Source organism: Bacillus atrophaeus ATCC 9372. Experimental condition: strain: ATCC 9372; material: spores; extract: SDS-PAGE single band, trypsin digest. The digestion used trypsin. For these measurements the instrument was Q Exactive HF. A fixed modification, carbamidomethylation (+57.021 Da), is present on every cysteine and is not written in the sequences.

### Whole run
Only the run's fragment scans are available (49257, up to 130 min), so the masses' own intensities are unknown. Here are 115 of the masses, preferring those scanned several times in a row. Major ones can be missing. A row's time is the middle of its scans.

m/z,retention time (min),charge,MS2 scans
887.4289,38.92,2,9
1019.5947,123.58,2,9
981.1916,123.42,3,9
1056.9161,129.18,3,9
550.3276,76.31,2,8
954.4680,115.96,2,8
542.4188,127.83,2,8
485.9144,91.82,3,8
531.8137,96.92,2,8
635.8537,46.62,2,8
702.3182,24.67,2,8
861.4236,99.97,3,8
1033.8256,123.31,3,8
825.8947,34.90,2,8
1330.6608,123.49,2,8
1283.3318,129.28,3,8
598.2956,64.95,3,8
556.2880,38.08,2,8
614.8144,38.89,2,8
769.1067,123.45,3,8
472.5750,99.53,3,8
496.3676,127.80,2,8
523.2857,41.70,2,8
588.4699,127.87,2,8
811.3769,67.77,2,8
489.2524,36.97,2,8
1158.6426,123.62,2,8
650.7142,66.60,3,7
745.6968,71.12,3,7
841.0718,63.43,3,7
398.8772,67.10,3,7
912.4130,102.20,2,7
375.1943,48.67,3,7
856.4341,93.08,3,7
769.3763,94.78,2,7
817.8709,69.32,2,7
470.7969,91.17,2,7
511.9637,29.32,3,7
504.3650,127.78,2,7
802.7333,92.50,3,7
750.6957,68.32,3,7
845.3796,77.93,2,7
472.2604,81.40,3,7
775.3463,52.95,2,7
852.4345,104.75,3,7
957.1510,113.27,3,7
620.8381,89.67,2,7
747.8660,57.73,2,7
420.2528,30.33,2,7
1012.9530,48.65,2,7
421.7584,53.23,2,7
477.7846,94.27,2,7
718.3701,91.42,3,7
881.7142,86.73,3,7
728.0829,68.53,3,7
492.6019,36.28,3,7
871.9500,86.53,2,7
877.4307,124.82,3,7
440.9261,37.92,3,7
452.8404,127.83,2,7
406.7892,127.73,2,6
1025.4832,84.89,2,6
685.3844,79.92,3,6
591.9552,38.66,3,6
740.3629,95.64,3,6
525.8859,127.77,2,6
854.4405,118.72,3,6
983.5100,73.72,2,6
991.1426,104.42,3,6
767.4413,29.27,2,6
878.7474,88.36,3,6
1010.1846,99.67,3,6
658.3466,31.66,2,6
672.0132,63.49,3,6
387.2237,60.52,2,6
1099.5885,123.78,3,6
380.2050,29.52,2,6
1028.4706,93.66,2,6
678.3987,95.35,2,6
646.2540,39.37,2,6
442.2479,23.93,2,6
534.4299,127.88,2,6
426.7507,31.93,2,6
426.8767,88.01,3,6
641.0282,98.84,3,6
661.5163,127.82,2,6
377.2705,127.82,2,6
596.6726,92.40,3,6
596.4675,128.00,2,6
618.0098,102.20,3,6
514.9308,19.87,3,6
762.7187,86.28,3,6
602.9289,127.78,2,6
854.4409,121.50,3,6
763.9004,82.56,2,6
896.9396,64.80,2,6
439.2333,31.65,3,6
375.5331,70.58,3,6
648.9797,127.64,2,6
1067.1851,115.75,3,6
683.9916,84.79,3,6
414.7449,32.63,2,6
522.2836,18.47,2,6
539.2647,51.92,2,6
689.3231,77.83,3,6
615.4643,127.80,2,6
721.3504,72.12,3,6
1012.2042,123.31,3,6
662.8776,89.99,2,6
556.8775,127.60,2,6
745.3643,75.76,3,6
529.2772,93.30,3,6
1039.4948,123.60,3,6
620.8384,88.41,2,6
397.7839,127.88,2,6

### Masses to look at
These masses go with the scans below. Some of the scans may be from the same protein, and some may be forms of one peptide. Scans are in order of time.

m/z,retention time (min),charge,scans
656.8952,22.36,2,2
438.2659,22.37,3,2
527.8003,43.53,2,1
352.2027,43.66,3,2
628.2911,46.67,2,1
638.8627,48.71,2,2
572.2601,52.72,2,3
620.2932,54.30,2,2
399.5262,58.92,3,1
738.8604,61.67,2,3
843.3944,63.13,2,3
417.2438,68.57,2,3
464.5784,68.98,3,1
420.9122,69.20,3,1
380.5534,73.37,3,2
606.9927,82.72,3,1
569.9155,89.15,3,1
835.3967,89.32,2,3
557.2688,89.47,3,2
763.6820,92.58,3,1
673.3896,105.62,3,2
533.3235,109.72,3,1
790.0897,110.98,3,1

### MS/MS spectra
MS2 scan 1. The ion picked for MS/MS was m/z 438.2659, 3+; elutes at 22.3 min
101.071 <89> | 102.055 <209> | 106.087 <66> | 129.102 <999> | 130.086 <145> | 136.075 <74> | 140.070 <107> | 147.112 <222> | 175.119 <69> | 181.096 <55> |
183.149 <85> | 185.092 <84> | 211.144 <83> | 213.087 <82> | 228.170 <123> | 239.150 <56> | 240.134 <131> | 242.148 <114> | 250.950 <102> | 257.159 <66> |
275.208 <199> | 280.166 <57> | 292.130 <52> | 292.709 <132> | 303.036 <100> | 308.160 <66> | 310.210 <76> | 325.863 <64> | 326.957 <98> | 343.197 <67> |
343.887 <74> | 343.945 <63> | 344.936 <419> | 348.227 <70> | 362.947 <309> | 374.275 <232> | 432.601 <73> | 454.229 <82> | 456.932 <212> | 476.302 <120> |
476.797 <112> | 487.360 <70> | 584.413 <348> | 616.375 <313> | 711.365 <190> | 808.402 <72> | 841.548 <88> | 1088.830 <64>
Ion assignments: {"147.112": "y1", "275.208": "y2", "374.275": "y3", "487.360": "y4", "584.413": "y5", "292.709": "y5²⁺", "841.548": "y7", "129.102": "y1-H2O", "130.086": "y1-NH3", "348.227": "y6-H2O²⁺", "476.302": "y8-H2O²⁺", "476.797": "y8-NH3²⁺", "213.087": "b2-H2O", "454.229": "b4-H2O", "711.365": "b6-H2O", "102.055": "a1", "310.210": "int PLV", "343.197": "int TLQ", "101.071": "immonium Q"}
Candidates:
- ETLQKEPLVKK (99%)

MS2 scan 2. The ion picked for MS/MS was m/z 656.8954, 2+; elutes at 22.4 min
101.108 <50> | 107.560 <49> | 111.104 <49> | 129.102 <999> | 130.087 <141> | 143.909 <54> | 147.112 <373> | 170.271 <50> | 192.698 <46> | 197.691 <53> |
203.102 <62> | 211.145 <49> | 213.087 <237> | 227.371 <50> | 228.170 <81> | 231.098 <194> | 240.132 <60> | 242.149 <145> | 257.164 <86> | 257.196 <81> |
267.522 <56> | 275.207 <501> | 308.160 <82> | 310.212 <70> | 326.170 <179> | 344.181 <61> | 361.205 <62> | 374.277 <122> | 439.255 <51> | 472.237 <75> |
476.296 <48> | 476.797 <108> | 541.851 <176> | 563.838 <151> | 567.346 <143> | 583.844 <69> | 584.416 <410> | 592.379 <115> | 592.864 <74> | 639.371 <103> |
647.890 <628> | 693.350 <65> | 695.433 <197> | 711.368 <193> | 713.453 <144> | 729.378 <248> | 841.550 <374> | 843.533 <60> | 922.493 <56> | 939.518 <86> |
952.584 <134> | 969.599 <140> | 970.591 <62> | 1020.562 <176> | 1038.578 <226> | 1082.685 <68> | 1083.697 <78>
The same neutral mass as scan 1, at another charge and at about the same time. Shared peaks include that scan's y1, y2, y3, y5 and y7.
Ion assignments: {"147.112": "y1", "275.207": "y2", "374.277": "y3", "584.416": "y5", "713.453": "y6", "841.550": "y7", "969.599": "y8", "1082.685": "y9", "541.851": "y9²⁺", "592.379": "y10²⁺", "231.098": "b2", "344.181": "b3", "472.237": "b4", "729.378": "b6", "939.518": "b8", "1038.578": "b9", "583.844": "b10²⁺", "129.102": "y1-H2O", "130.087": "y1-NH3", "257.196": "y2-H2O", "695.433": "y6-H2O", "952.584": "y8-NH3", "476.296": "y8-H2O²⁺", "476.797": "y8-NH3²⁺", "213.087": "b2-H2O", "326.170": "b3-H2O", "711.368": "b6-H2O", "922.493": "b8-NH3", "1020.562": "b9-H2O", "203.102": "a2", "647.890": "prec-H2O²⁺", "211.145": "int PL", "228.170": "int VK", "242.149": "int LQ", "310.212": "int PLV", "439.255": "int EPLV", "101.108": "immonium K", "1083.697": "y9 isotope"}
Candidates:
- ETLQKEPLVKK (99%)

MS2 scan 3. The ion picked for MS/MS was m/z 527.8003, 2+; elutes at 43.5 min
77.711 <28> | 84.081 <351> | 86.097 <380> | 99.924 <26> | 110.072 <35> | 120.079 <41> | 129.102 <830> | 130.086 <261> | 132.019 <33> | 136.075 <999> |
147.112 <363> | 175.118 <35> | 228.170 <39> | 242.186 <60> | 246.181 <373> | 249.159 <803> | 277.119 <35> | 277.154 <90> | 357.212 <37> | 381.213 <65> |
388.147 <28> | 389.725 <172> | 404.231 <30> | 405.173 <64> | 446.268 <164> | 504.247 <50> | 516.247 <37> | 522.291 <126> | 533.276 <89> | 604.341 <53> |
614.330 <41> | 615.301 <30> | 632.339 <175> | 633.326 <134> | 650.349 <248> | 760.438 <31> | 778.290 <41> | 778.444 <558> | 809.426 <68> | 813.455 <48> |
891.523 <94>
Ion assignments: {"147.112": "y1", "246.181": "y2", "522.291": "y4", "650.349": "y5", "778.444": "y6", "389.725": "y6²⁺", "891.523": "y7", "446.268": "y7²⁺", "277.154": "b2", "129.102": "y1-H2O", "130.086": "y1-NH3", "228.170": "y2-H2O", "357.212": "y3-H2O", "632.339": "y5-H2O", "633.326": "y5-NH3", "760.438": "y6-H2O", "381.213": "y6-NH3²⁺", "249.159": "a2", "242.186": "int LK", "277.119": "int FE", "404.231": "int KQF", "405.173": "int QFE", "504.247": "int QFEV", "84.081": "immonium K-NH3", "86.097": "immonium L/I", "120.079": "immonium F", "136.075": "immonium Y"}
Candidates:
- YLKQFEVK (99%)

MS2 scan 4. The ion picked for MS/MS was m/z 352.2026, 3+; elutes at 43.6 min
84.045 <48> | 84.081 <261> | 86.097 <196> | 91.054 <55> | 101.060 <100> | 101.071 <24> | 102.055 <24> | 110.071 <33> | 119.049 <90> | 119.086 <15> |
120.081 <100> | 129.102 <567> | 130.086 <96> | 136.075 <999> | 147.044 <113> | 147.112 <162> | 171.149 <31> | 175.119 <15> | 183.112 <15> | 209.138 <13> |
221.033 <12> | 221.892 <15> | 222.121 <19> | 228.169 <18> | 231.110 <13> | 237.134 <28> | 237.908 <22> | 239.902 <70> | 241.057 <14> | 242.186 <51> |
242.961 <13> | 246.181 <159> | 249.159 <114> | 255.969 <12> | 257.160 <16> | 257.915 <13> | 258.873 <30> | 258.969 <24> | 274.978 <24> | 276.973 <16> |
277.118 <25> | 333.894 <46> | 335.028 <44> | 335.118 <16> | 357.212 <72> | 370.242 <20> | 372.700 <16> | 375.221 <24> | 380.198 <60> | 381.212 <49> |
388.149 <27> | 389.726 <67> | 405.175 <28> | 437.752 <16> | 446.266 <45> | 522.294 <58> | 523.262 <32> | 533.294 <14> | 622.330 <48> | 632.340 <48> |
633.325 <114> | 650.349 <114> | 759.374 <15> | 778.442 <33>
Same neutral mass as scan 3, in a different charge state and at about the same time. Recurring here: that scan's y1, y2, y4, y5, y6, y6²⁺ and y7²⁺.
Ion assignments: {"147.112": "y1", "246.181": "y2", "375.221": "y3", "522.294": "y4", "650.349": "y5", "778.442": "y6", "389.726": "y6²⁺", "446.266": "y7²⁺", "129.102": "y1-H2O", "130.086": "y1-NH3", "228.169": "y2-H2O", "357.212": "y3-H2O", "632.340": "y5-H2O", "633.325": "y5-NH3", "381.212": "y6-NH3²⁺", "437.752": "y7-NH3²⁺", "249.159": "a2", "242.186": "int LK", "257.160": "int KQ", "277.118": "int FE", "370.242": "int LKQ", "405.175": "int QFE", "84.045": "immonium E-H2O", "84.081": "immonium K-NH3", "86.097": "immonium L/I", "101.071": "immonium Q", "102.055": "immonium E", "120.081": "immonium F", "136.075": "immonium Y"}
Candidates:
- YLKQFEVK (99%)

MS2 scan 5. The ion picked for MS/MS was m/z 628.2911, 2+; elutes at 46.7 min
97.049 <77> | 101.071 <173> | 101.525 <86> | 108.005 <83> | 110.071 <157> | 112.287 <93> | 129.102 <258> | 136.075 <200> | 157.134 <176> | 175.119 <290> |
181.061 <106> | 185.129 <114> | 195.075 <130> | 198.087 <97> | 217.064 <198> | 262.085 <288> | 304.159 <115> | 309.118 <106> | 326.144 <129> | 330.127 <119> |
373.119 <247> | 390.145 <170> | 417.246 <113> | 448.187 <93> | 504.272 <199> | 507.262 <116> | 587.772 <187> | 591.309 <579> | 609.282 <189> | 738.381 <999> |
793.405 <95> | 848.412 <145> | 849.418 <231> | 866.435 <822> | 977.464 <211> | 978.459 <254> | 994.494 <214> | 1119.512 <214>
Ion assignments: {"175.119": "y1", "304.159": "y2", "417.246": "y3", "504.272": "y4", "591.309": "y5", "738.381": "y6", "866.435": "y7", "994.494": "y8", "262.085": "b2", "390.145": "b3", "849.418": "y7-NH3", "977.464": "y8-NH3", "198.087": "b2-CH4SO", "326.144": "b3-CH4SO", "373.119": "b3-NH3", "101.071": "immonium Q", "978.459": "y8-NH3 isotope"}
Candidates:
- M[+15.9949]NQQFSSLER (99%)

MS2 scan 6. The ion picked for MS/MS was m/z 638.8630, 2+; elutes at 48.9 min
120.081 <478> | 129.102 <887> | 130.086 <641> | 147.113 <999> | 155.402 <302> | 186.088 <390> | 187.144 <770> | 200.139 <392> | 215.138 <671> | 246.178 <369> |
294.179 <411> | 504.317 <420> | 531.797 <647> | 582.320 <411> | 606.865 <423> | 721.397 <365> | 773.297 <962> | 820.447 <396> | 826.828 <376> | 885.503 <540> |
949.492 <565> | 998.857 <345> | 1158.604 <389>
Ion assignments: {"147.113": "y1", "246.178": "y2", "721.397": "y6", "820.447": "y7", "949.492": "y8", "531.797": "y9²⁺", "582.320": "y10²⁺", "215.138": "b2", "129.102": "y1-H2O", "130.086": "y1-NH3", "885.503": "y8-CH4SO", "187.144": "a2", "606.865": "prec-CH4SO²⁺"}
Candidates:
- LTIEVM[+15.9949]KEAVK (99%)

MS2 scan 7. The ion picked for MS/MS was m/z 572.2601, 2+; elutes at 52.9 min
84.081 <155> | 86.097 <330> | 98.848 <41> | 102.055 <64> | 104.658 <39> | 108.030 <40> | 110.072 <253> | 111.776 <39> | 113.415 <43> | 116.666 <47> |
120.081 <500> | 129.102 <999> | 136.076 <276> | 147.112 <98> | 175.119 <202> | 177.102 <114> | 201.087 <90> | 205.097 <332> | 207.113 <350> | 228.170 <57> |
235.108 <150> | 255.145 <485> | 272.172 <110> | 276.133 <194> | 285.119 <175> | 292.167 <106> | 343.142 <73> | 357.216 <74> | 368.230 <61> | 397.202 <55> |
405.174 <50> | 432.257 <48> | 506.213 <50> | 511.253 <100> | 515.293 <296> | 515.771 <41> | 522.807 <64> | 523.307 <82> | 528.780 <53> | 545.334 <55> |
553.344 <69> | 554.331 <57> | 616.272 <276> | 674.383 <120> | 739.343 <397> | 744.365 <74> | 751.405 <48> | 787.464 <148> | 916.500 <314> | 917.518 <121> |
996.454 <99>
Ion assignments: {"147.112": "y1", "397.202": "y3", "511.253": "y4", "739.343": "y6", "996.454": "y9", "205.097": "b2", "276.133": "b3", "405.174": "b4", "129.102": "y1-H2O", "177.102": "a2", "343.142": "int PMN", "84.081": "immonium K-NH3", "102.055": "immonium E", "120.081": "immonium F", "136.076": "immonium Y"}
Candidates:
- FGAEPMNYSK (99%)

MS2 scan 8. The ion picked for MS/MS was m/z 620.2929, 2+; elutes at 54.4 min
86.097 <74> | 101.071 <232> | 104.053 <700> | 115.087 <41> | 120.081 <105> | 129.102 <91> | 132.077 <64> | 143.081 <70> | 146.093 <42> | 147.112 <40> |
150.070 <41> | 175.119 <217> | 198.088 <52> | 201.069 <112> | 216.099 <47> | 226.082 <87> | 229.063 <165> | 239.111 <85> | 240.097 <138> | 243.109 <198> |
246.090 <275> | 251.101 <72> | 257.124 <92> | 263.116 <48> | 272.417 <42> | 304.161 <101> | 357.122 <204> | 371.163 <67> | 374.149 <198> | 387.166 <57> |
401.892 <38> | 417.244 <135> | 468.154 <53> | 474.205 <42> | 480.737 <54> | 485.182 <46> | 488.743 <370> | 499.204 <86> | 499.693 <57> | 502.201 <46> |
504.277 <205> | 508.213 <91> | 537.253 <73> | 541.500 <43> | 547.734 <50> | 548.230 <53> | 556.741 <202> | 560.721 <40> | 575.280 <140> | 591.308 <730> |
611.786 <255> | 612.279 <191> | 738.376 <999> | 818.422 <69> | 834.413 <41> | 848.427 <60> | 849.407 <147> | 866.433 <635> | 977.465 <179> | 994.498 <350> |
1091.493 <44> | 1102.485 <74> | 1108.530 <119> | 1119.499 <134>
Against scan 5, this peptide measures about 16.00 Da lighter. Recurring here: scan 5's y1, y2, y3, y4, y5, y6, y7 and y8. Moved by the same mass: scan 5's b2 to 246.090, b3 to 374.149.
Ion assignments: {"175.119": "y1", "304.161": "y2", "417.244": "y3", "504.277": "y4", "591.308": "y5", "738.376": "y6", "866.433": "y7", "994.498": "y8", "1108.530": "y9", "246.090": "b2", "374.149": "b3", "502.201": "b4", "848.427": "y7-H2O", "849.407": "y7-NH3", "977.465": "y8-NH3", "488.743": "y8-H2O²⁺", "229.063": "b2-NH3", "357.122": "b3-NH3", "485.182": "b4-NH3", "243.109": "int NQ", "257.124": "int QQ", "86.097": "immonium L/I", "101.071": "immonium Q", "104.053": "immonium M", "120.081": "immonium F"}
Candidates:
- MNQQFSSLER (99%)

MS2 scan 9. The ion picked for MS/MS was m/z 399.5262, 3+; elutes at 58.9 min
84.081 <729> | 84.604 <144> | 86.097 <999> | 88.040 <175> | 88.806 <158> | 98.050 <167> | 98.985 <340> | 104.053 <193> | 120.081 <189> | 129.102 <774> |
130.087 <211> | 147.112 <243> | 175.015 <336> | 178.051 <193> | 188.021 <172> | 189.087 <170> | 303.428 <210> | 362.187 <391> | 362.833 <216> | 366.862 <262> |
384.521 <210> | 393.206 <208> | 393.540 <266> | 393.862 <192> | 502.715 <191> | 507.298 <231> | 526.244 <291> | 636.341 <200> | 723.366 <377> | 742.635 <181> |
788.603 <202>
Ion assignments: {"147.112": "y1", "507.298": "y4", "636.341": "y5", "723.366": "y6", "362.187": "y6²⁺", "129.102": "y1-H2O", "130.087": "y1-NH3", "88.040": "a1", "84.081": "immonium K-NH3", "86.097": "immonium L/I", "104.053": "immonium M"}
Candidates:
- DNMLSEMTKK (90%)

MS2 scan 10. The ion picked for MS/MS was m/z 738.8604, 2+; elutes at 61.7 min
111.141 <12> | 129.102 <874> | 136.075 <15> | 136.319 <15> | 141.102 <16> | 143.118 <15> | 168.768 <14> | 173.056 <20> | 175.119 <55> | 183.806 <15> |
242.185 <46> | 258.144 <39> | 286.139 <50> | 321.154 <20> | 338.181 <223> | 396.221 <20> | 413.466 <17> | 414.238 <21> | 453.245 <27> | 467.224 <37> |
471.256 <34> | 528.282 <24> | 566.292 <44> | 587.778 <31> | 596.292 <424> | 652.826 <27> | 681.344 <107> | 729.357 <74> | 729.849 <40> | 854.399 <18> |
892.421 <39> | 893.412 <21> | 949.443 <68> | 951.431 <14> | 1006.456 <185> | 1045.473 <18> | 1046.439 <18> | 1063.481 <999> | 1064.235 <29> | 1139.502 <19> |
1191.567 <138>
Ion assignments: {"175.119": "y1", "338.181": "y2", "467.224": "y3", "566.292": "y4", "729.357": "y5", "892.421": "y6", "949.443": "y7", "1006.456": "y8", "1063.481": "y9", "1191.567": "y10", "596.292": "y10²⁺", "652.826": "y11²⁺", "681.344": "y12²⁺", "173.056": "b2", "286.139": "b3", "414.238": "b4", "471.256": "b5", "528.282": "b6", "321.154": "y2-NH3", "1045.473": "y9-H2O", "1046.439": "y9-NH3", "587.778": "y10-NH3²⁺", "396.221": "b4-H2O", "453.245": "b5-H2O", "893.412": "b9-H2O", "258.144": "a3", "729.849": "prec-H2O²⁺", "242.185": "int LK", "136.075": "immonium Y"}
Candidates:
- DGLKGGGYYVEYR (99%)

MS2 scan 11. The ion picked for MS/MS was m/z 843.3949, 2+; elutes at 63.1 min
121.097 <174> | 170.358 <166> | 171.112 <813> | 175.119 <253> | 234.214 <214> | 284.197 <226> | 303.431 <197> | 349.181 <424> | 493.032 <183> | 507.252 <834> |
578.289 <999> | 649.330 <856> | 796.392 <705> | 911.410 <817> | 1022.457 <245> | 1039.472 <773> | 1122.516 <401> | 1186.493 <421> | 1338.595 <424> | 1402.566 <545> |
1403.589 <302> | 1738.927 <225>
Ion assignments: {"175.119": "y1", "349.181": "y3", "507.252": "y5", "578.289": "y6", "649.330": "y7", "796.392": "y8", "911.410": "y9", "1039.472": "y10", "1186.493": "y11", "1402.566": "y13", "171.112": "b2", "284.197": "b3", "1022.457": "y10-NH3", "1122.516": "y11-CH4SO", "1338.595": "y13-CH4SO"}
Candidates:
- VALSEM[+15.9949]QDFAAGTSSR (99%)

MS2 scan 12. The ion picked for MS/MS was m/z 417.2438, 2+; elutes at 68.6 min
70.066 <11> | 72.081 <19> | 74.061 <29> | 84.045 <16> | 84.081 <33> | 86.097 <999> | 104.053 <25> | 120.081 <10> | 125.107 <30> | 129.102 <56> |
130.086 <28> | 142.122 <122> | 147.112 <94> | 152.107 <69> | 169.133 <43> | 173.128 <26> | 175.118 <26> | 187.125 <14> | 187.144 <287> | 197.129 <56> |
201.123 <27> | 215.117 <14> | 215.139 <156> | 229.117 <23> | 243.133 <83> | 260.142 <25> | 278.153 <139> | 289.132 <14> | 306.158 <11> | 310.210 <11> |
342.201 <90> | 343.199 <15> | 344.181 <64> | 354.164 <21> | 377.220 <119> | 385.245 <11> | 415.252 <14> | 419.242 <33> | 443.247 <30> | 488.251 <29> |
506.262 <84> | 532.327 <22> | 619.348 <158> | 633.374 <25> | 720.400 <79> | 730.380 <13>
Ion assignments: {"147.112": "y1", "278.153": "y2", "377.220": "y3", "506.262": "y4", "619.348": "y5", "720.400": "y6", "215.139": "b2", "129.102": "y1-H2O", "130.086": "y1-NH3", "260.142": "y2-H2O", "488.251": "y4-H2O", "197.129": "b2-H2O", "310.210": "b3-H2O", "187.144": "a2", "229.117": "int EV", "243.133": "int IE", "342.201": "int IEV", "344.181": "int TIE", "443.247": "int TIEV", "72.081": "immonium V", "74.061": "immonium T", "84.045": "immonium E-H2O", "84.081": "immonium K-NH3", "86.097": "immonium L/I", "104.053": "immonium M"}
Candidates:
- LTIEVMK (50%)
- ITIEVMK (50%)
These differ only by I and L, which have the same mass.
Probably co-isolated: LSTLLMR (2+), giving y1 175.118, b2 201.123, y2 306.158, b4 415.252, y3 419.242, y4 532.327, y5 633.374

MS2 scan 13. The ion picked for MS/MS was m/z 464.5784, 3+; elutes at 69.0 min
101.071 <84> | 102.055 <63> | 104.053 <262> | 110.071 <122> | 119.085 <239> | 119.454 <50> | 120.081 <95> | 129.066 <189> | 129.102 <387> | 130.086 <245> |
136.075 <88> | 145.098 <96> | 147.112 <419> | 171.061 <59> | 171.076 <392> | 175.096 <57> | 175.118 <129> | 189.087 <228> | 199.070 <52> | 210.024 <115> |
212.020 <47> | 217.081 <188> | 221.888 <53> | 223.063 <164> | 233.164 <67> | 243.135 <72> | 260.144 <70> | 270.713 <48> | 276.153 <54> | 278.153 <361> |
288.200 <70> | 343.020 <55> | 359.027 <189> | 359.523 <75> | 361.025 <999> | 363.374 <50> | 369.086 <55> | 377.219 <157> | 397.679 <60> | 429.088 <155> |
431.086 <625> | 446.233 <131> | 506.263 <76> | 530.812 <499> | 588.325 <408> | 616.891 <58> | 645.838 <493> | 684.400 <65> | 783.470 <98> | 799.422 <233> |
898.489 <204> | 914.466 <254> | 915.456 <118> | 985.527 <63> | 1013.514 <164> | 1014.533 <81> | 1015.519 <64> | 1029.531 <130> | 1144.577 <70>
Ion assignments: {"147.112": "y1", "278.153": "y2", "377.219": "y3", "506.263": "y4", "530.812": "y9²⁺", "588.325": "y10²⁺", "645.838": "y11²⁺", "217.081": "b2", "129.102": "y1-H2O", "130.086": "y1-NH3", "260.144": "y2-H2O", "199.070": "b2-H2O", "189.087": "a2", "102.055": "immonium E", "104.053": "immonium M"}
Candidates:
- TDDARLTIEVMK (99%)

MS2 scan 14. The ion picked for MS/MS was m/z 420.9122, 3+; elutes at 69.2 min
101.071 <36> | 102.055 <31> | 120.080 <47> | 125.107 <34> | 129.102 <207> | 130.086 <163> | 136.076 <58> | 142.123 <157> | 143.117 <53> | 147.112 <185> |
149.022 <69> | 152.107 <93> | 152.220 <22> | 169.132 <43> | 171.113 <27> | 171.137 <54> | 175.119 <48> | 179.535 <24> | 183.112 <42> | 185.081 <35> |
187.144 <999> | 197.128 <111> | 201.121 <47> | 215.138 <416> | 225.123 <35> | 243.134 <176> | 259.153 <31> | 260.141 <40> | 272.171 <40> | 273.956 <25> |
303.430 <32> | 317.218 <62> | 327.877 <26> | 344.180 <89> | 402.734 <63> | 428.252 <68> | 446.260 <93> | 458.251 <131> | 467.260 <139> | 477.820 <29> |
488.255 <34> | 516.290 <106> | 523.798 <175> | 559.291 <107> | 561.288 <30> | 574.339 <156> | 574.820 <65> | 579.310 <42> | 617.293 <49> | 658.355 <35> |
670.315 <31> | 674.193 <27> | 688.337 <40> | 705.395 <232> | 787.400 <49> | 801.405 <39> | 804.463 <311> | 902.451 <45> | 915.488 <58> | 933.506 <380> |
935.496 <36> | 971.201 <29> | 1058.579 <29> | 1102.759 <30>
Relative to scan 6, the neutral mass is about 16.00 Da lighter. Shared peaks include that scan's b2 and y1. Shifted by that mass, divided by the ion's charge: scan 6's y6 to 705.395, y7 to 804.463, y8 to 933.506, y9²⁺ to 523.798.
Ion assignments: {"147.112": "y1", "317.218": "y3", "446.260": "y4", "705.395": "y6", "804.463": "y7", "402.734": "y7²⁺", "933.506": "y8", "467.260": "y8²⁺", "523.798": "y9²⁺", "215.138": "b2", "129.102": "y1-H2O", "130.086": "y1-NH3", "428.252": "y4-H2O", "915.488": "y8-H2O", "458.251": "y8-H2O²⁺", "197.128": "b2-H2O", "187.144": "a2", "143.117": "int AV-CO", "171.113": "int AV", "225.123": "int IE-H2O", "243.134": "int IE", "260.141": "int MK", "344.180": "int TIE", "488.255": "int EVMK", "102.055": "immonium E"}
Candidates:
- LTIEVMKEAVK (99%)

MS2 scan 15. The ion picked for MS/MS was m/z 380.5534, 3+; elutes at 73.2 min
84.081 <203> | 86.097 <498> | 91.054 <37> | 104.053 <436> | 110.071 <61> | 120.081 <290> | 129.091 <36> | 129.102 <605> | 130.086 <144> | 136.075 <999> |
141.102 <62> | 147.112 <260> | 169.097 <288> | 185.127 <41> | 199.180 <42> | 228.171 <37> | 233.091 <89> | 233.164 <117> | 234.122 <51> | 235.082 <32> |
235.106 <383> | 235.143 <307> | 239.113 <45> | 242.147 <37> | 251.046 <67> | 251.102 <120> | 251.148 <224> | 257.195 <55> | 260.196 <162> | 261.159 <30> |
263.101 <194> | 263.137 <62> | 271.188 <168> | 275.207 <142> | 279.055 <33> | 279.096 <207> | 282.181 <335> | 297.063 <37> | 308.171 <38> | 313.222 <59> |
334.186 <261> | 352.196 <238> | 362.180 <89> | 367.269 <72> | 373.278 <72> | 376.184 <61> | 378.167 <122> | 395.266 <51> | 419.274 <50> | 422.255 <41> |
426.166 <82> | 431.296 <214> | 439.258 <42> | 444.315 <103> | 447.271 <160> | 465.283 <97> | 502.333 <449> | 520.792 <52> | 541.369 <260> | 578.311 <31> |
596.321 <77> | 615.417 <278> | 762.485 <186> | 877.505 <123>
Ion assignments: {"147.112": "y1", "275.207": "y2", "431.296": "y4", "502.333": "y5", "615.417": "y6", "762.485": "y7", "877.505": "y8", "439.258": "y8²⁺", "520.792": "y9²⁺", "263.137": "b2", "378.167": "b3", "129.102": "y1-H2O", "130.086": "y1-NH3", "257.195": "y2-H2O", "235.143": "a2", "185.127": "int LA", "228.171": "int VK", "233.164": "int FL-CO", "235.106": "int DF-CO", "242.147": "int LAG", "251.102": "int YD-CO", "261.159": "int FL", "263.101": "int DF", "279.096": "int YD", "376.184": "int DFL", "426.166": "int YDF", "84.081": "immonium K-NH3", "86.097": "immonium L/I", "120.081": "immonium F", "136.075": "immonium Y"}
Candidates:
- VYDFLAGVKK (99%)
Probably co-isolated: IHTLMPAIIK (3+), giving b2 251.148, y2 260.196, b3 352.196, y3 373.278, y4 444.315, b4 465.283, y5 541.369, b5 596.321

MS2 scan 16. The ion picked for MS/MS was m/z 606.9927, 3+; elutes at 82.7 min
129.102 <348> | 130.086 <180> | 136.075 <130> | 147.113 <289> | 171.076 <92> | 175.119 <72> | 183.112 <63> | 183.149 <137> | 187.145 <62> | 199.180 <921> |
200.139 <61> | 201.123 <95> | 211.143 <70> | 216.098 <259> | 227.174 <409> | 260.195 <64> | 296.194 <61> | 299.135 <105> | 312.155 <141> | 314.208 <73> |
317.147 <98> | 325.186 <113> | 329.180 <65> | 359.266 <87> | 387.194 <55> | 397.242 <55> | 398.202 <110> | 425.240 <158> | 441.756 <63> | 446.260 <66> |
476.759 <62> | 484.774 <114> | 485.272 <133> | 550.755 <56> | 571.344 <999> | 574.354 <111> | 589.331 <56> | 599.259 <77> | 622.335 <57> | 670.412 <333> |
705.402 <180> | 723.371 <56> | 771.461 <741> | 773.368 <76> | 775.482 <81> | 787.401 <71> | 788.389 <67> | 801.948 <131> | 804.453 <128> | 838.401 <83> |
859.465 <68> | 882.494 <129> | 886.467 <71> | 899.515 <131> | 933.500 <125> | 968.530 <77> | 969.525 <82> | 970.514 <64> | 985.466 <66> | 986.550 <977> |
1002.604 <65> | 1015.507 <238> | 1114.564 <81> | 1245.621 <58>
Against scan 13, the neutral mass is about 427.24 Da heavier. Recurring here: that scan's y1. Moved by the same mass, divided by the ion's charge: scan 13's y2 to 705.402 (y6 here), y3 to 804.453 (y7 here), y4 to 933.500 (y8 here), y10²⁺ to 801.948 (y14²⁺ here), y11²⁺ to 859.465 (y15²⁺ here).
Ion assignments: {"147.113": "y1", "446.260": "y4", "574.354": "y5", "705.402": "y6", "804.453": "y7", "933.500": "y8", "801.948": "y14²⁺", "859.465": "y15²⁺", "773.368": "b7", "387.194": "b7²⁺", "886.467": "b8", "1015.507": "b9", "1114.564": "b10", "1245.621": "b11", "787.401": "b14²⁺", "129.102": "y1-H2O", "130.086": "y1-NH3"}
Candidates:
- TDDARLTIEVMKEAVK (99%)
Probably co-isolated: LLSQTVPDVIK (2+), giving b2 227.174, y2 260.195, b3 314.208, y3 359.266, y5 571.344, y6 670.412, y7 771.461, y8 899.515, y9 986.550

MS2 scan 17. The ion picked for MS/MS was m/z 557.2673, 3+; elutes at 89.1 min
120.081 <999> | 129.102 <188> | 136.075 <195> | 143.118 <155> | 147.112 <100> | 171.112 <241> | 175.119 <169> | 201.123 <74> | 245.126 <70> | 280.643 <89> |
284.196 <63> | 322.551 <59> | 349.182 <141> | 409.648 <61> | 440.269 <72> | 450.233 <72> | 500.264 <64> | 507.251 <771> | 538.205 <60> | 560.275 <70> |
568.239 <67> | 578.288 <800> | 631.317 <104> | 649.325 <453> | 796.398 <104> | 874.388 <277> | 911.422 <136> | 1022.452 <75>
Compared with scan 11, the neutral mass is about 16.00 Da lighter. The peaks in common include that scan's b3, y1, y3, y5, y6, y7, y8 and y9.
Ion assignments: {"175.119": "y1", "349.182": "y3", "450.233": "y4", "507.251": "y5", "578.288": "y6", "649.325": "y7", "796.398": "y8", "911.422": "y9", "171.112": "b2", "284.196": "b3", "500.264": "b5", "631.317": "b6", "874.388": "b8", "245.126": "y2-NH3", "560.275": "y6-H2O", "280.643": "y6-H2O²⁺", "1022.452": "y10-NH3", "143.118": "a2", "201.123": "int LS", "120.081": "immonium F"}
Candidates:
- VALSEMQDFAAGTSSR (99%)

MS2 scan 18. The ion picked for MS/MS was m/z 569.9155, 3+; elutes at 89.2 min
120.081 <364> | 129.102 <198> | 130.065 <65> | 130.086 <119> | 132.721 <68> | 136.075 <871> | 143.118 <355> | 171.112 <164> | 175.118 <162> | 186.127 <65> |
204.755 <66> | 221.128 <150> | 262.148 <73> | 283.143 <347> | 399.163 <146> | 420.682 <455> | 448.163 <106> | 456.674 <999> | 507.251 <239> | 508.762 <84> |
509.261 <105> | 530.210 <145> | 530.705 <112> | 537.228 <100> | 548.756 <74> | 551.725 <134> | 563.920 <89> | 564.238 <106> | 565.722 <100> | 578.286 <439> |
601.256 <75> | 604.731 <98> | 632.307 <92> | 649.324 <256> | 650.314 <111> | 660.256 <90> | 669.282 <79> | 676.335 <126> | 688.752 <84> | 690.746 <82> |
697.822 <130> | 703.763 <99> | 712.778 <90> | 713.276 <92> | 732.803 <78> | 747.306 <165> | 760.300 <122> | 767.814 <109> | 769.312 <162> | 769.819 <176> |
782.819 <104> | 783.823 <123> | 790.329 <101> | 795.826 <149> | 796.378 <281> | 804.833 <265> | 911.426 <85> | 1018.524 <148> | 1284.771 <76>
Against scan 17, this peptide measures about 37.94 Da heavier. Recurring here: scan 17's b2, y1, y5, y6, y7 and y9.
Ion assignments: {"175.118": "y1", "262.148": "y2", "507.251": "y5", "578.286": "y6", "649.324": "y7", "911.426": "y9", "712.778": "y13²⁺", "769.312": "y14²⁺", "804.833": "y15²⁺", "171.112": "b2", "660.256": "y12-H2O²⁺", "703.763": "y13-H2O²⁺", "795.826": "y15-H2O²⁺", "143.118": "a2", "564.238": "prec-NH3³⁺", "120.081": "immonium F", "713.276": "y13²⁺ isotope", "769.819": "y14²⁺ isotope"}
Candidates:
- VALSEMQDFAAGTSSR and a calcium ion in place of two protons (+37.947 Da), position not fixed by the fragments (90%)

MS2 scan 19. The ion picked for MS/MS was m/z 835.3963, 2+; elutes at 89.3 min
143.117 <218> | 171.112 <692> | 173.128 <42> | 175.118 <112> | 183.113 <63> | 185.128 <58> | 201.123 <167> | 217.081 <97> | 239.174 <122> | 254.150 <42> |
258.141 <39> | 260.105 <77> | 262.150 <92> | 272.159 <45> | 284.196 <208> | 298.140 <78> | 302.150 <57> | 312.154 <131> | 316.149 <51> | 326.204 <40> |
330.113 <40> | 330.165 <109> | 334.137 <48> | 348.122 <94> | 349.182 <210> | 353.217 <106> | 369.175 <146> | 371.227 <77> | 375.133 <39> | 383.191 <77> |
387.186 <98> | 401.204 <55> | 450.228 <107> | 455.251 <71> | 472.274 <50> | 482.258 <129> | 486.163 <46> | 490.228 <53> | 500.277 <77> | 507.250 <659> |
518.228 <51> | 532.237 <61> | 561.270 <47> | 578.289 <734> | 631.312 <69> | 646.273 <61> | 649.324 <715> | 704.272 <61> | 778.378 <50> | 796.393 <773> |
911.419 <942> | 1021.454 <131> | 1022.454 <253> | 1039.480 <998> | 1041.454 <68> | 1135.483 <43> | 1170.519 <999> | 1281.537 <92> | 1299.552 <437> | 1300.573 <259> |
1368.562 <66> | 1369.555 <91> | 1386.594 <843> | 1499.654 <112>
The same neutral mass as scan 17, in a different charge state and at about the same time. Shared peaks include that scan's y1, y3, y4, y5, y6, y7, y8 and y9.
Ion assignments: {"175.118": "y1", "262.150": "y2", "349.182": "y3", "450.228": "y4", "507.250": "y5", "578.289": "y6", "649.324": "y7", "796.393": "y8", "911.419": "y9", "1039.480": "y10", "1170.519": "y11", "1299.552": "y12", "1386.594": "y13", "171.112": "b2", "284.196": "b3", "371.227": "b4", "500.277": "b5", "631.312": "b6", "1021.454": "b9", "490.228": "y5-NH3", "778.378": "y8-H2O", "1022.454": "y10-NH3", "1281.537": "y12-H2O", "1369.555": "y13-NH3", "353.217": "b4-H2O", "482.258": "b5-H2O", "143.117": "a2", "472.274": "a5", "173.128": "int LS-CO", "183.113": "int LS-H2O", "185.128": "int AL", "201.123": "int LS", "217.081": "int SE", "254.150": "int ALS-H2O", "260.105": "int MQ", "272.159": "int ALS", "312.154": "int LSE-H2O", "330.113": "int SEM-H2O", "330.165": "int LSE", "334.137": "int DFA", "348.122": "int SEM", "375.133": "int MQD", "401.204": "int ALSE"}
Candidates:
- VALSEMQDFAAGTSSR (99%)

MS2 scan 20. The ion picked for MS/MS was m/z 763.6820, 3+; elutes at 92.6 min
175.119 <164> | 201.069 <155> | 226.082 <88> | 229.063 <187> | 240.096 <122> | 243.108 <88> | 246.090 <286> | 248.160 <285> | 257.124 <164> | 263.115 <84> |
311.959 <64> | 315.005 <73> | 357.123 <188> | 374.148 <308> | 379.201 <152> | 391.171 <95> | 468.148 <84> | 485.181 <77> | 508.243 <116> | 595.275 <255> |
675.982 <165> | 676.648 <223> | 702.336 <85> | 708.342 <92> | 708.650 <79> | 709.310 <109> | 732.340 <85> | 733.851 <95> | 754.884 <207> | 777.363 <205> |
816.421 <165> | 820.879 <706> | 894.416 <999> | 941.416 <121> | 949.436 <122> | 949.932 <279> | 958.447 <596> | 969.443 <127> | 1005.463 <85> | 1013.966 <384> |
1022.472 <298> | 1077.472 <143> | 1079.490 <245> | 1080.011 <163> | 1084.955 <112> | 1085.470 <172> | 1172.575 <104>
Ion assignments: {"248.160": "y2", "379.201": "y3", "508.243": "y4", "595.275": "y5", "733.851": "y12²⁺", "777.363": "y13²⁺", "820.879": "y14²⁺", "894.416": "y15²⁺", "958.447": "y16²⁺", "1022.472": "y17²⁺", "1079.490": "y18²⁺", "246.090": "b2", "374.148": "b3", "949.436": "y16-H2O²⁺", "949.932": "y16-NH3²⁺", "1013.966": "y17-NH3²⁺", "229.063": "b2-NH3", "357.123": "b3-NH3", "485.181": "b4-NH3", "243.108": "int NQ", "257.124": "int QQ"}
Candidates:
- MNQQFSSLERDNMLSEMTK (99%)

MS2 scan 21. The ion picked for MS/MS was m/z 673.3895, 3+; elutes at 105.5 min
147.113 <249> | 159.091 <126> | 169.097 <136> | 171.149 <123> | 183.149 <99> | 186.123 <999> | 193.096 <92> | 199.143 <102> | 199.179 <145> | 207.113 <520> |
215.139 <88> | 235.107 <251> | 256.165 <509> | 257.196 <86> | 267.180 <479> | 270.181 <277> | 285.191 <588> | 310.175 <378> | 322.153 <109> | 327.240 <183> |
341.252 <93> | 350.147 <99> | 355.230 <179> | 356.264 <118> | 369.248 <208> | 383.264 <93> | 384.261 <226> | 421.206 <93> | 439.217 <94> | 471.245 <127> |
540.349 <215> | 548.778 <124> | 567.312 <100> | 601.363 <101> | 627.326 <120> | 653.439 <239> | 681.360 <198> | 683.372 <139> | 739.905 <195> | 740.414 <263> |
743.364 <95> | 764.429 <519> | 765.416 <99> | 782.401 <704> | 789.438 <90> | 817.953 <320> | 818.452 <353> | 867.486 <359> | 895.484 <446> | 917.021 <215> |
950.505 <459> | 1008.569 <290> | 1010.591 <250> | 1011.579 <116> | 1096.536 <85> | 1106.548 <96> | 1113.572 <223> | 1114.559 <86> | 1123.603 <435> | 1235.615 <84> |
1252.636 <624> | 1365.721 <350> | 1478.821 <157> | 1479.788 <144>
Ion assignments: {"147.113": "y1", "310.175": "y2", "439.217": "y3", "567.312": "y4", "681.360": "y5", "782.401": "y6", "895.484": "y7", "1008.569": "y8", "1123.603": "y9", "1252.636": "y10", "1365.721": "y11", "683.372": "y11²⁺", "1478.821": "y12", "739.905": "y12²⁺", "789.438": "y13²⁺", "817.953": "y14²⁺", "867.486": "y15²⁺", "917.021": "y16²⁺", "186.123": "b2", "285.191": "b3", "384.261": "b4", "540.349": "b6", "653.439": "b7", "1010.591": "b10", "421.206": "y3-H2O", "1235.615": "y10-NH3", "169.097": "b2-NH3", "267.180": "b3-H2O", "257.196": "a3", "356.264": "a4", "171.149": "int VV-CO", "199.143": "int VV", "215.139": "int LT", "256.165": "int VVG", "270.181": "int GVL", "327.240": "int KVV", "355.230": "int VVGV", "369.248": "int VGVL", "383.264": "int GVLI", "471.245": "int LIED", "818.452": "y14²⁺ isotope"}
Candidates:
- GKVVGVLIEDLLTNKEYK (99%)

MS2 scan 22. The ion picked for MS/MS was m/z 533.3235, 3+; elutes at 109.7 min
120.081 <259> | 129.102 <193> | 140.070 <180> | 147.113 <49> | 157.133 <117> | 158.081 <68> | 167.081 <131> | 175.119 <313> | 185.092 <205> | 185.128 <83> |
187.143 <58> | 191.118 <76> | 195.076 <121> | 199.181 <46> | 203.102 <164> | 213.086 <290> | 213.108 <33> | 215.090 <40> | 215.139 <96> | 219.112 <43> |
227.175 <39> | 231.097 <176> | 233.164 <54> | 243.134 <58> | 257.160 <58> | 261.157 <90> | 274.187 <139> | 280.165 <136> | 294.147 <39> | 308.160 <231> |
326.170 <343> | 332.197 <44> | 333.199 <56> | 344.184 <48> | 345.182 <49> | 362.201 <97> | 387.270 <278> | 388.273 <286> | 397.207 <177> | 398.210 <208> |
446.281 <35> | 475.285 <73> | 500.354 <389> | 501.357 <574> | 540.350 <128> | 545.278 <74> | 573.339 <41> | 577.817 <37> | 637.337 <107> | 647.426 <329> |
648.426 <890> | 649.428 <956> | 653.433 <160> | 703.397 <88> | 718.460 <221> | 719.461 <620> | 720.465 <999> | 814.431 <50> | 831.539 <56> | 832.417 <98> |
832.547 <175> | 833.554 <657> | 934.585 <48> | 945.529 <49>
Against scan 21, this peptide measures about 420.20 Da lighter. The peaks in common include scan 21's b6, b7 and y1. Moved by the same mass: that scan's y5 to 261.157 (y2 here), y6 to 362.201 (y3 here), y7 to 475.285 (y4 here), y9 to 703.397 (y6 here), y11 to 945.529 (y8 here).
Ion assignments: {"147.113": "y1", "261.157": "y2", "362.201": "y3", "475.285": "y4", "703.397": "y6", "945.529": "y8", "540.350": "b6", "653.433": "b7", "129.102": "y1-H2O", "345.182": "y3-NH3", "814.431": "y7-H2O"}
Candidates:
- GKVVGVLIEDLLTNK (90%)

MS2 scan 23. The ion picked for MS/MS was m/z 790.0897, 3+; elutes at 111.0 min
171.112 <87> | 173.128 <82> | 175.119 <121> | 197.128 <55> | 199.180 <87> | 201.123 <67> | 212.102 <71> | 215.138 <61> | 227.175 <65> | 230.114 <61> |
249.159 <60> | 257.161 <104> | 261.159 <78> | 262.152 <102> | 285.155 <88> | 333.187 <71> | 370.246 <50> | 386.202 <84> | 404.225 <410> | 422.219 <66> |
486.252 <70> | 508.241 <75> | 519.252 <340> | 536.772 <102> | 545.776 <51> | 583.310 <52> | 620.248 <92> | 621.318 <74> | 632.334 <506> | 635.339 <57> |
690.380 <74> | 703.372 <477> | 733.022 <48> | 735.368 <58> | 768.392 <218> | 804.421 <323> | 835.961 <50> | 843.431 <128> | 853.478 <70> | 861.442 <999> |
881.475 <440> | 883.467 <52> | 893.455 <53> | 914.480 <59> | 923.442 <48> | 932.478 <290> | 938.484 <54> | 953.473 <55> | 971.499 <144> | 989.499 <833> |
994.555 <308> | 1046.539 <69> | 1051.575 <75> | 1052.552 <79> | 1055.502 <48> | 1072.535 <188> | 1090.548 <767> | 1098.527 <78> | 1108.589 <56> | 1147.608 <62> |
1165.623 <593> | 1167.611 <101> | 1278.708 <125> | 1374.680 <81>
Ion assignments: {"175.119": "y1", "262.152": "y2", "333.187": "y3", "404.225": "y4", "519.252": "y5", "632.334": "y6", "703.372": "y7", "804.421": "y8", "861.442": "y9", "932.478": "y10", "989.499": "y11", "1090.548": "y12", "545.776": "y12²⁺", "508.241": "b4", "621.318": "b5", "768.392": "b6", "881.475": "b7", "994.555": "b8", "1051.575": "b9", "1165.623": "b11", "583.310": "b11²⁺", "1278.708": "b12", "690.380": "b13²⁺", "843.431": "y9-H2O", "422.219": "y9-H2O²⁺", "486.252": "y11-H2O²⁺", "1072.535": "y12-H2O", "536.772": "y12-H2O²⁺", "1147.608": "b11-H2O", "853.478": "a7", "171.112": "int IG", "197.128": "int IT-H2O", "199.180": "int II-CO", "212.102": "int TGA-H2O", "215.138": "int IT", "227.175": "int II", "230.114": "int TGA", "261.159": "int LF", "285.155": "int IGGG"}
Candidates:
- KTYDLFIIGGGITGAGTALDAASR (99%)

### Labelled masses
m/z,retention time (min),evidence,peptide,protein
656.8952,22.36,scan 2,ETLQKEPLVKK,Glycerol-3-phosphate dehydrogenase (A0ABM5LUL1)
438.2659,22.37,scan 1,ETLQKEPLVKK,Glycerol-3-phosphate dehydrogenase (A0ABM5LUL1)
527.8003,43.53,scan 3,YLKQFEVK,Glycerol-3-phosphate dehydrogenase (A0ABM5LUL1)
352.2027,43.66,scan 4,YLKQFEVK,Glycerol-3-phosphate dehydrogenase (A0ABM5LUL1)
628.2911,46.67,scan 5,M[+15.9949]NQQFSSLER,Glycerol-3-phosphate dehydrogenase (A0ABM5LUL1)
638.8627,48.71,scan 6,LTIEVM[+15.9949]KEAVK,Glycerol-3-phosphate dehydrogenase (A0ABM5LUL1)
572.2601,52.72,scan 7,FGAEPMNYSK,Glycerol-3-phosphate dehydrogenase (A0ABM5LUL1)
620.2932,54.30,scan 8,MNQQFSSLER,Glycerol-3-phosphate dehydrogenase (A0ABM5LUL1)
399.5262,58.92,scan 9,DNMLSEMTKK,Glycerol-3-phosphate dehydrogenase (A0ABM5LUL1)
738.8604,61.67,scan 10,DGLKGGGYYVEYR,Glycerol-3-phosphate dehydrogenase (A0ABM5LUL1)
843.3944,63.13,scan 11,VALSEM[+15.9949]QDFAAGTSSR,Glycerol-3-phosphate dehydrogenase (A0ABM5LUL1)
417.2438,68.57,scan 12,LTIEVMK (I or L uncertain),Glycerol-3-phosphate dehydrogenase (A0ABM5LUL1)
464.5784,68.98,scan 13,TDDARLTIEVMK,Glycerol-3-phosphate dehydrogenase (A0ABM5LUL1)
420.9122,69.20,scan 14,LTIEVMKEAVK,Glycerol-3-phosphate dehydrogenase (A0ABM5LUL1)
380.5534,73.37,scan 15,VYDFLAGVKK,Glycerol-3-phosphate dehydrogenase (A0ABM5LUL1)
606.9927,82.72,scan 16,TDDARLTIEVMKEAVK,Glycerol-3-phosphate dehydrogenase (A0ABM5LUL1)
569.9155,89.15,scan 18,VALSEMQDFAAGTSSR with a calcium ion in place of two protons (+37.947 Da) (unlocalised),Glycerol-3-phosphate dehydrogenase (A0ABM5LUL1)
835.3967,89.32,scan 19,VALSEMQDFAAGTSSR,Glycerol-3-phosphate dehydrogenase (A0ABM5LUL1)
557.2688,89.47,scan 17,VALSEMQDFAAGTSSR,Glycerol-3-phosphate dehydrogenase (A0ABM5LUL1)
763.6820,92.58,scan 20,MNQQFSSLERDNMLSEMTK,Glycerol-3-phosphate dehydrogenase (A0ABM5LUL1)
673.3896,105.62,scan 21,GKVVGVLIEDLLTNKEYK,Glycerol-3-phosphate dehydrogenase (A0ABM5LUL1)
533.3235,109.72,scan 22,GKVVGVLIEDLLTNK,Glycerol-3-phosphate dehydrogenase (A0ABM5LUL1)
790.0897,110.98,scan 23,KTYDLFIIGGGITGAGTALDAASR,Glycerol-3-phosphate dehydrogenase (A0ABM5LUL1)

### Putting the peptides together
- Scans 1, 2, 3, 4, 5, 6, 7, 8, 9, 10, 11, 12, 13, 14, 15, 16, 17, 18, 19, 20, 21, 22 and 23: 16 peptides of Glycerol-3-phosphate dehydrogenase (BATR1942_02250, A0ABM5LUL1). These scans cover residues 1-43, 47-62, 73-80, 126-135, 146-195 and 204-221 of its 554 residues.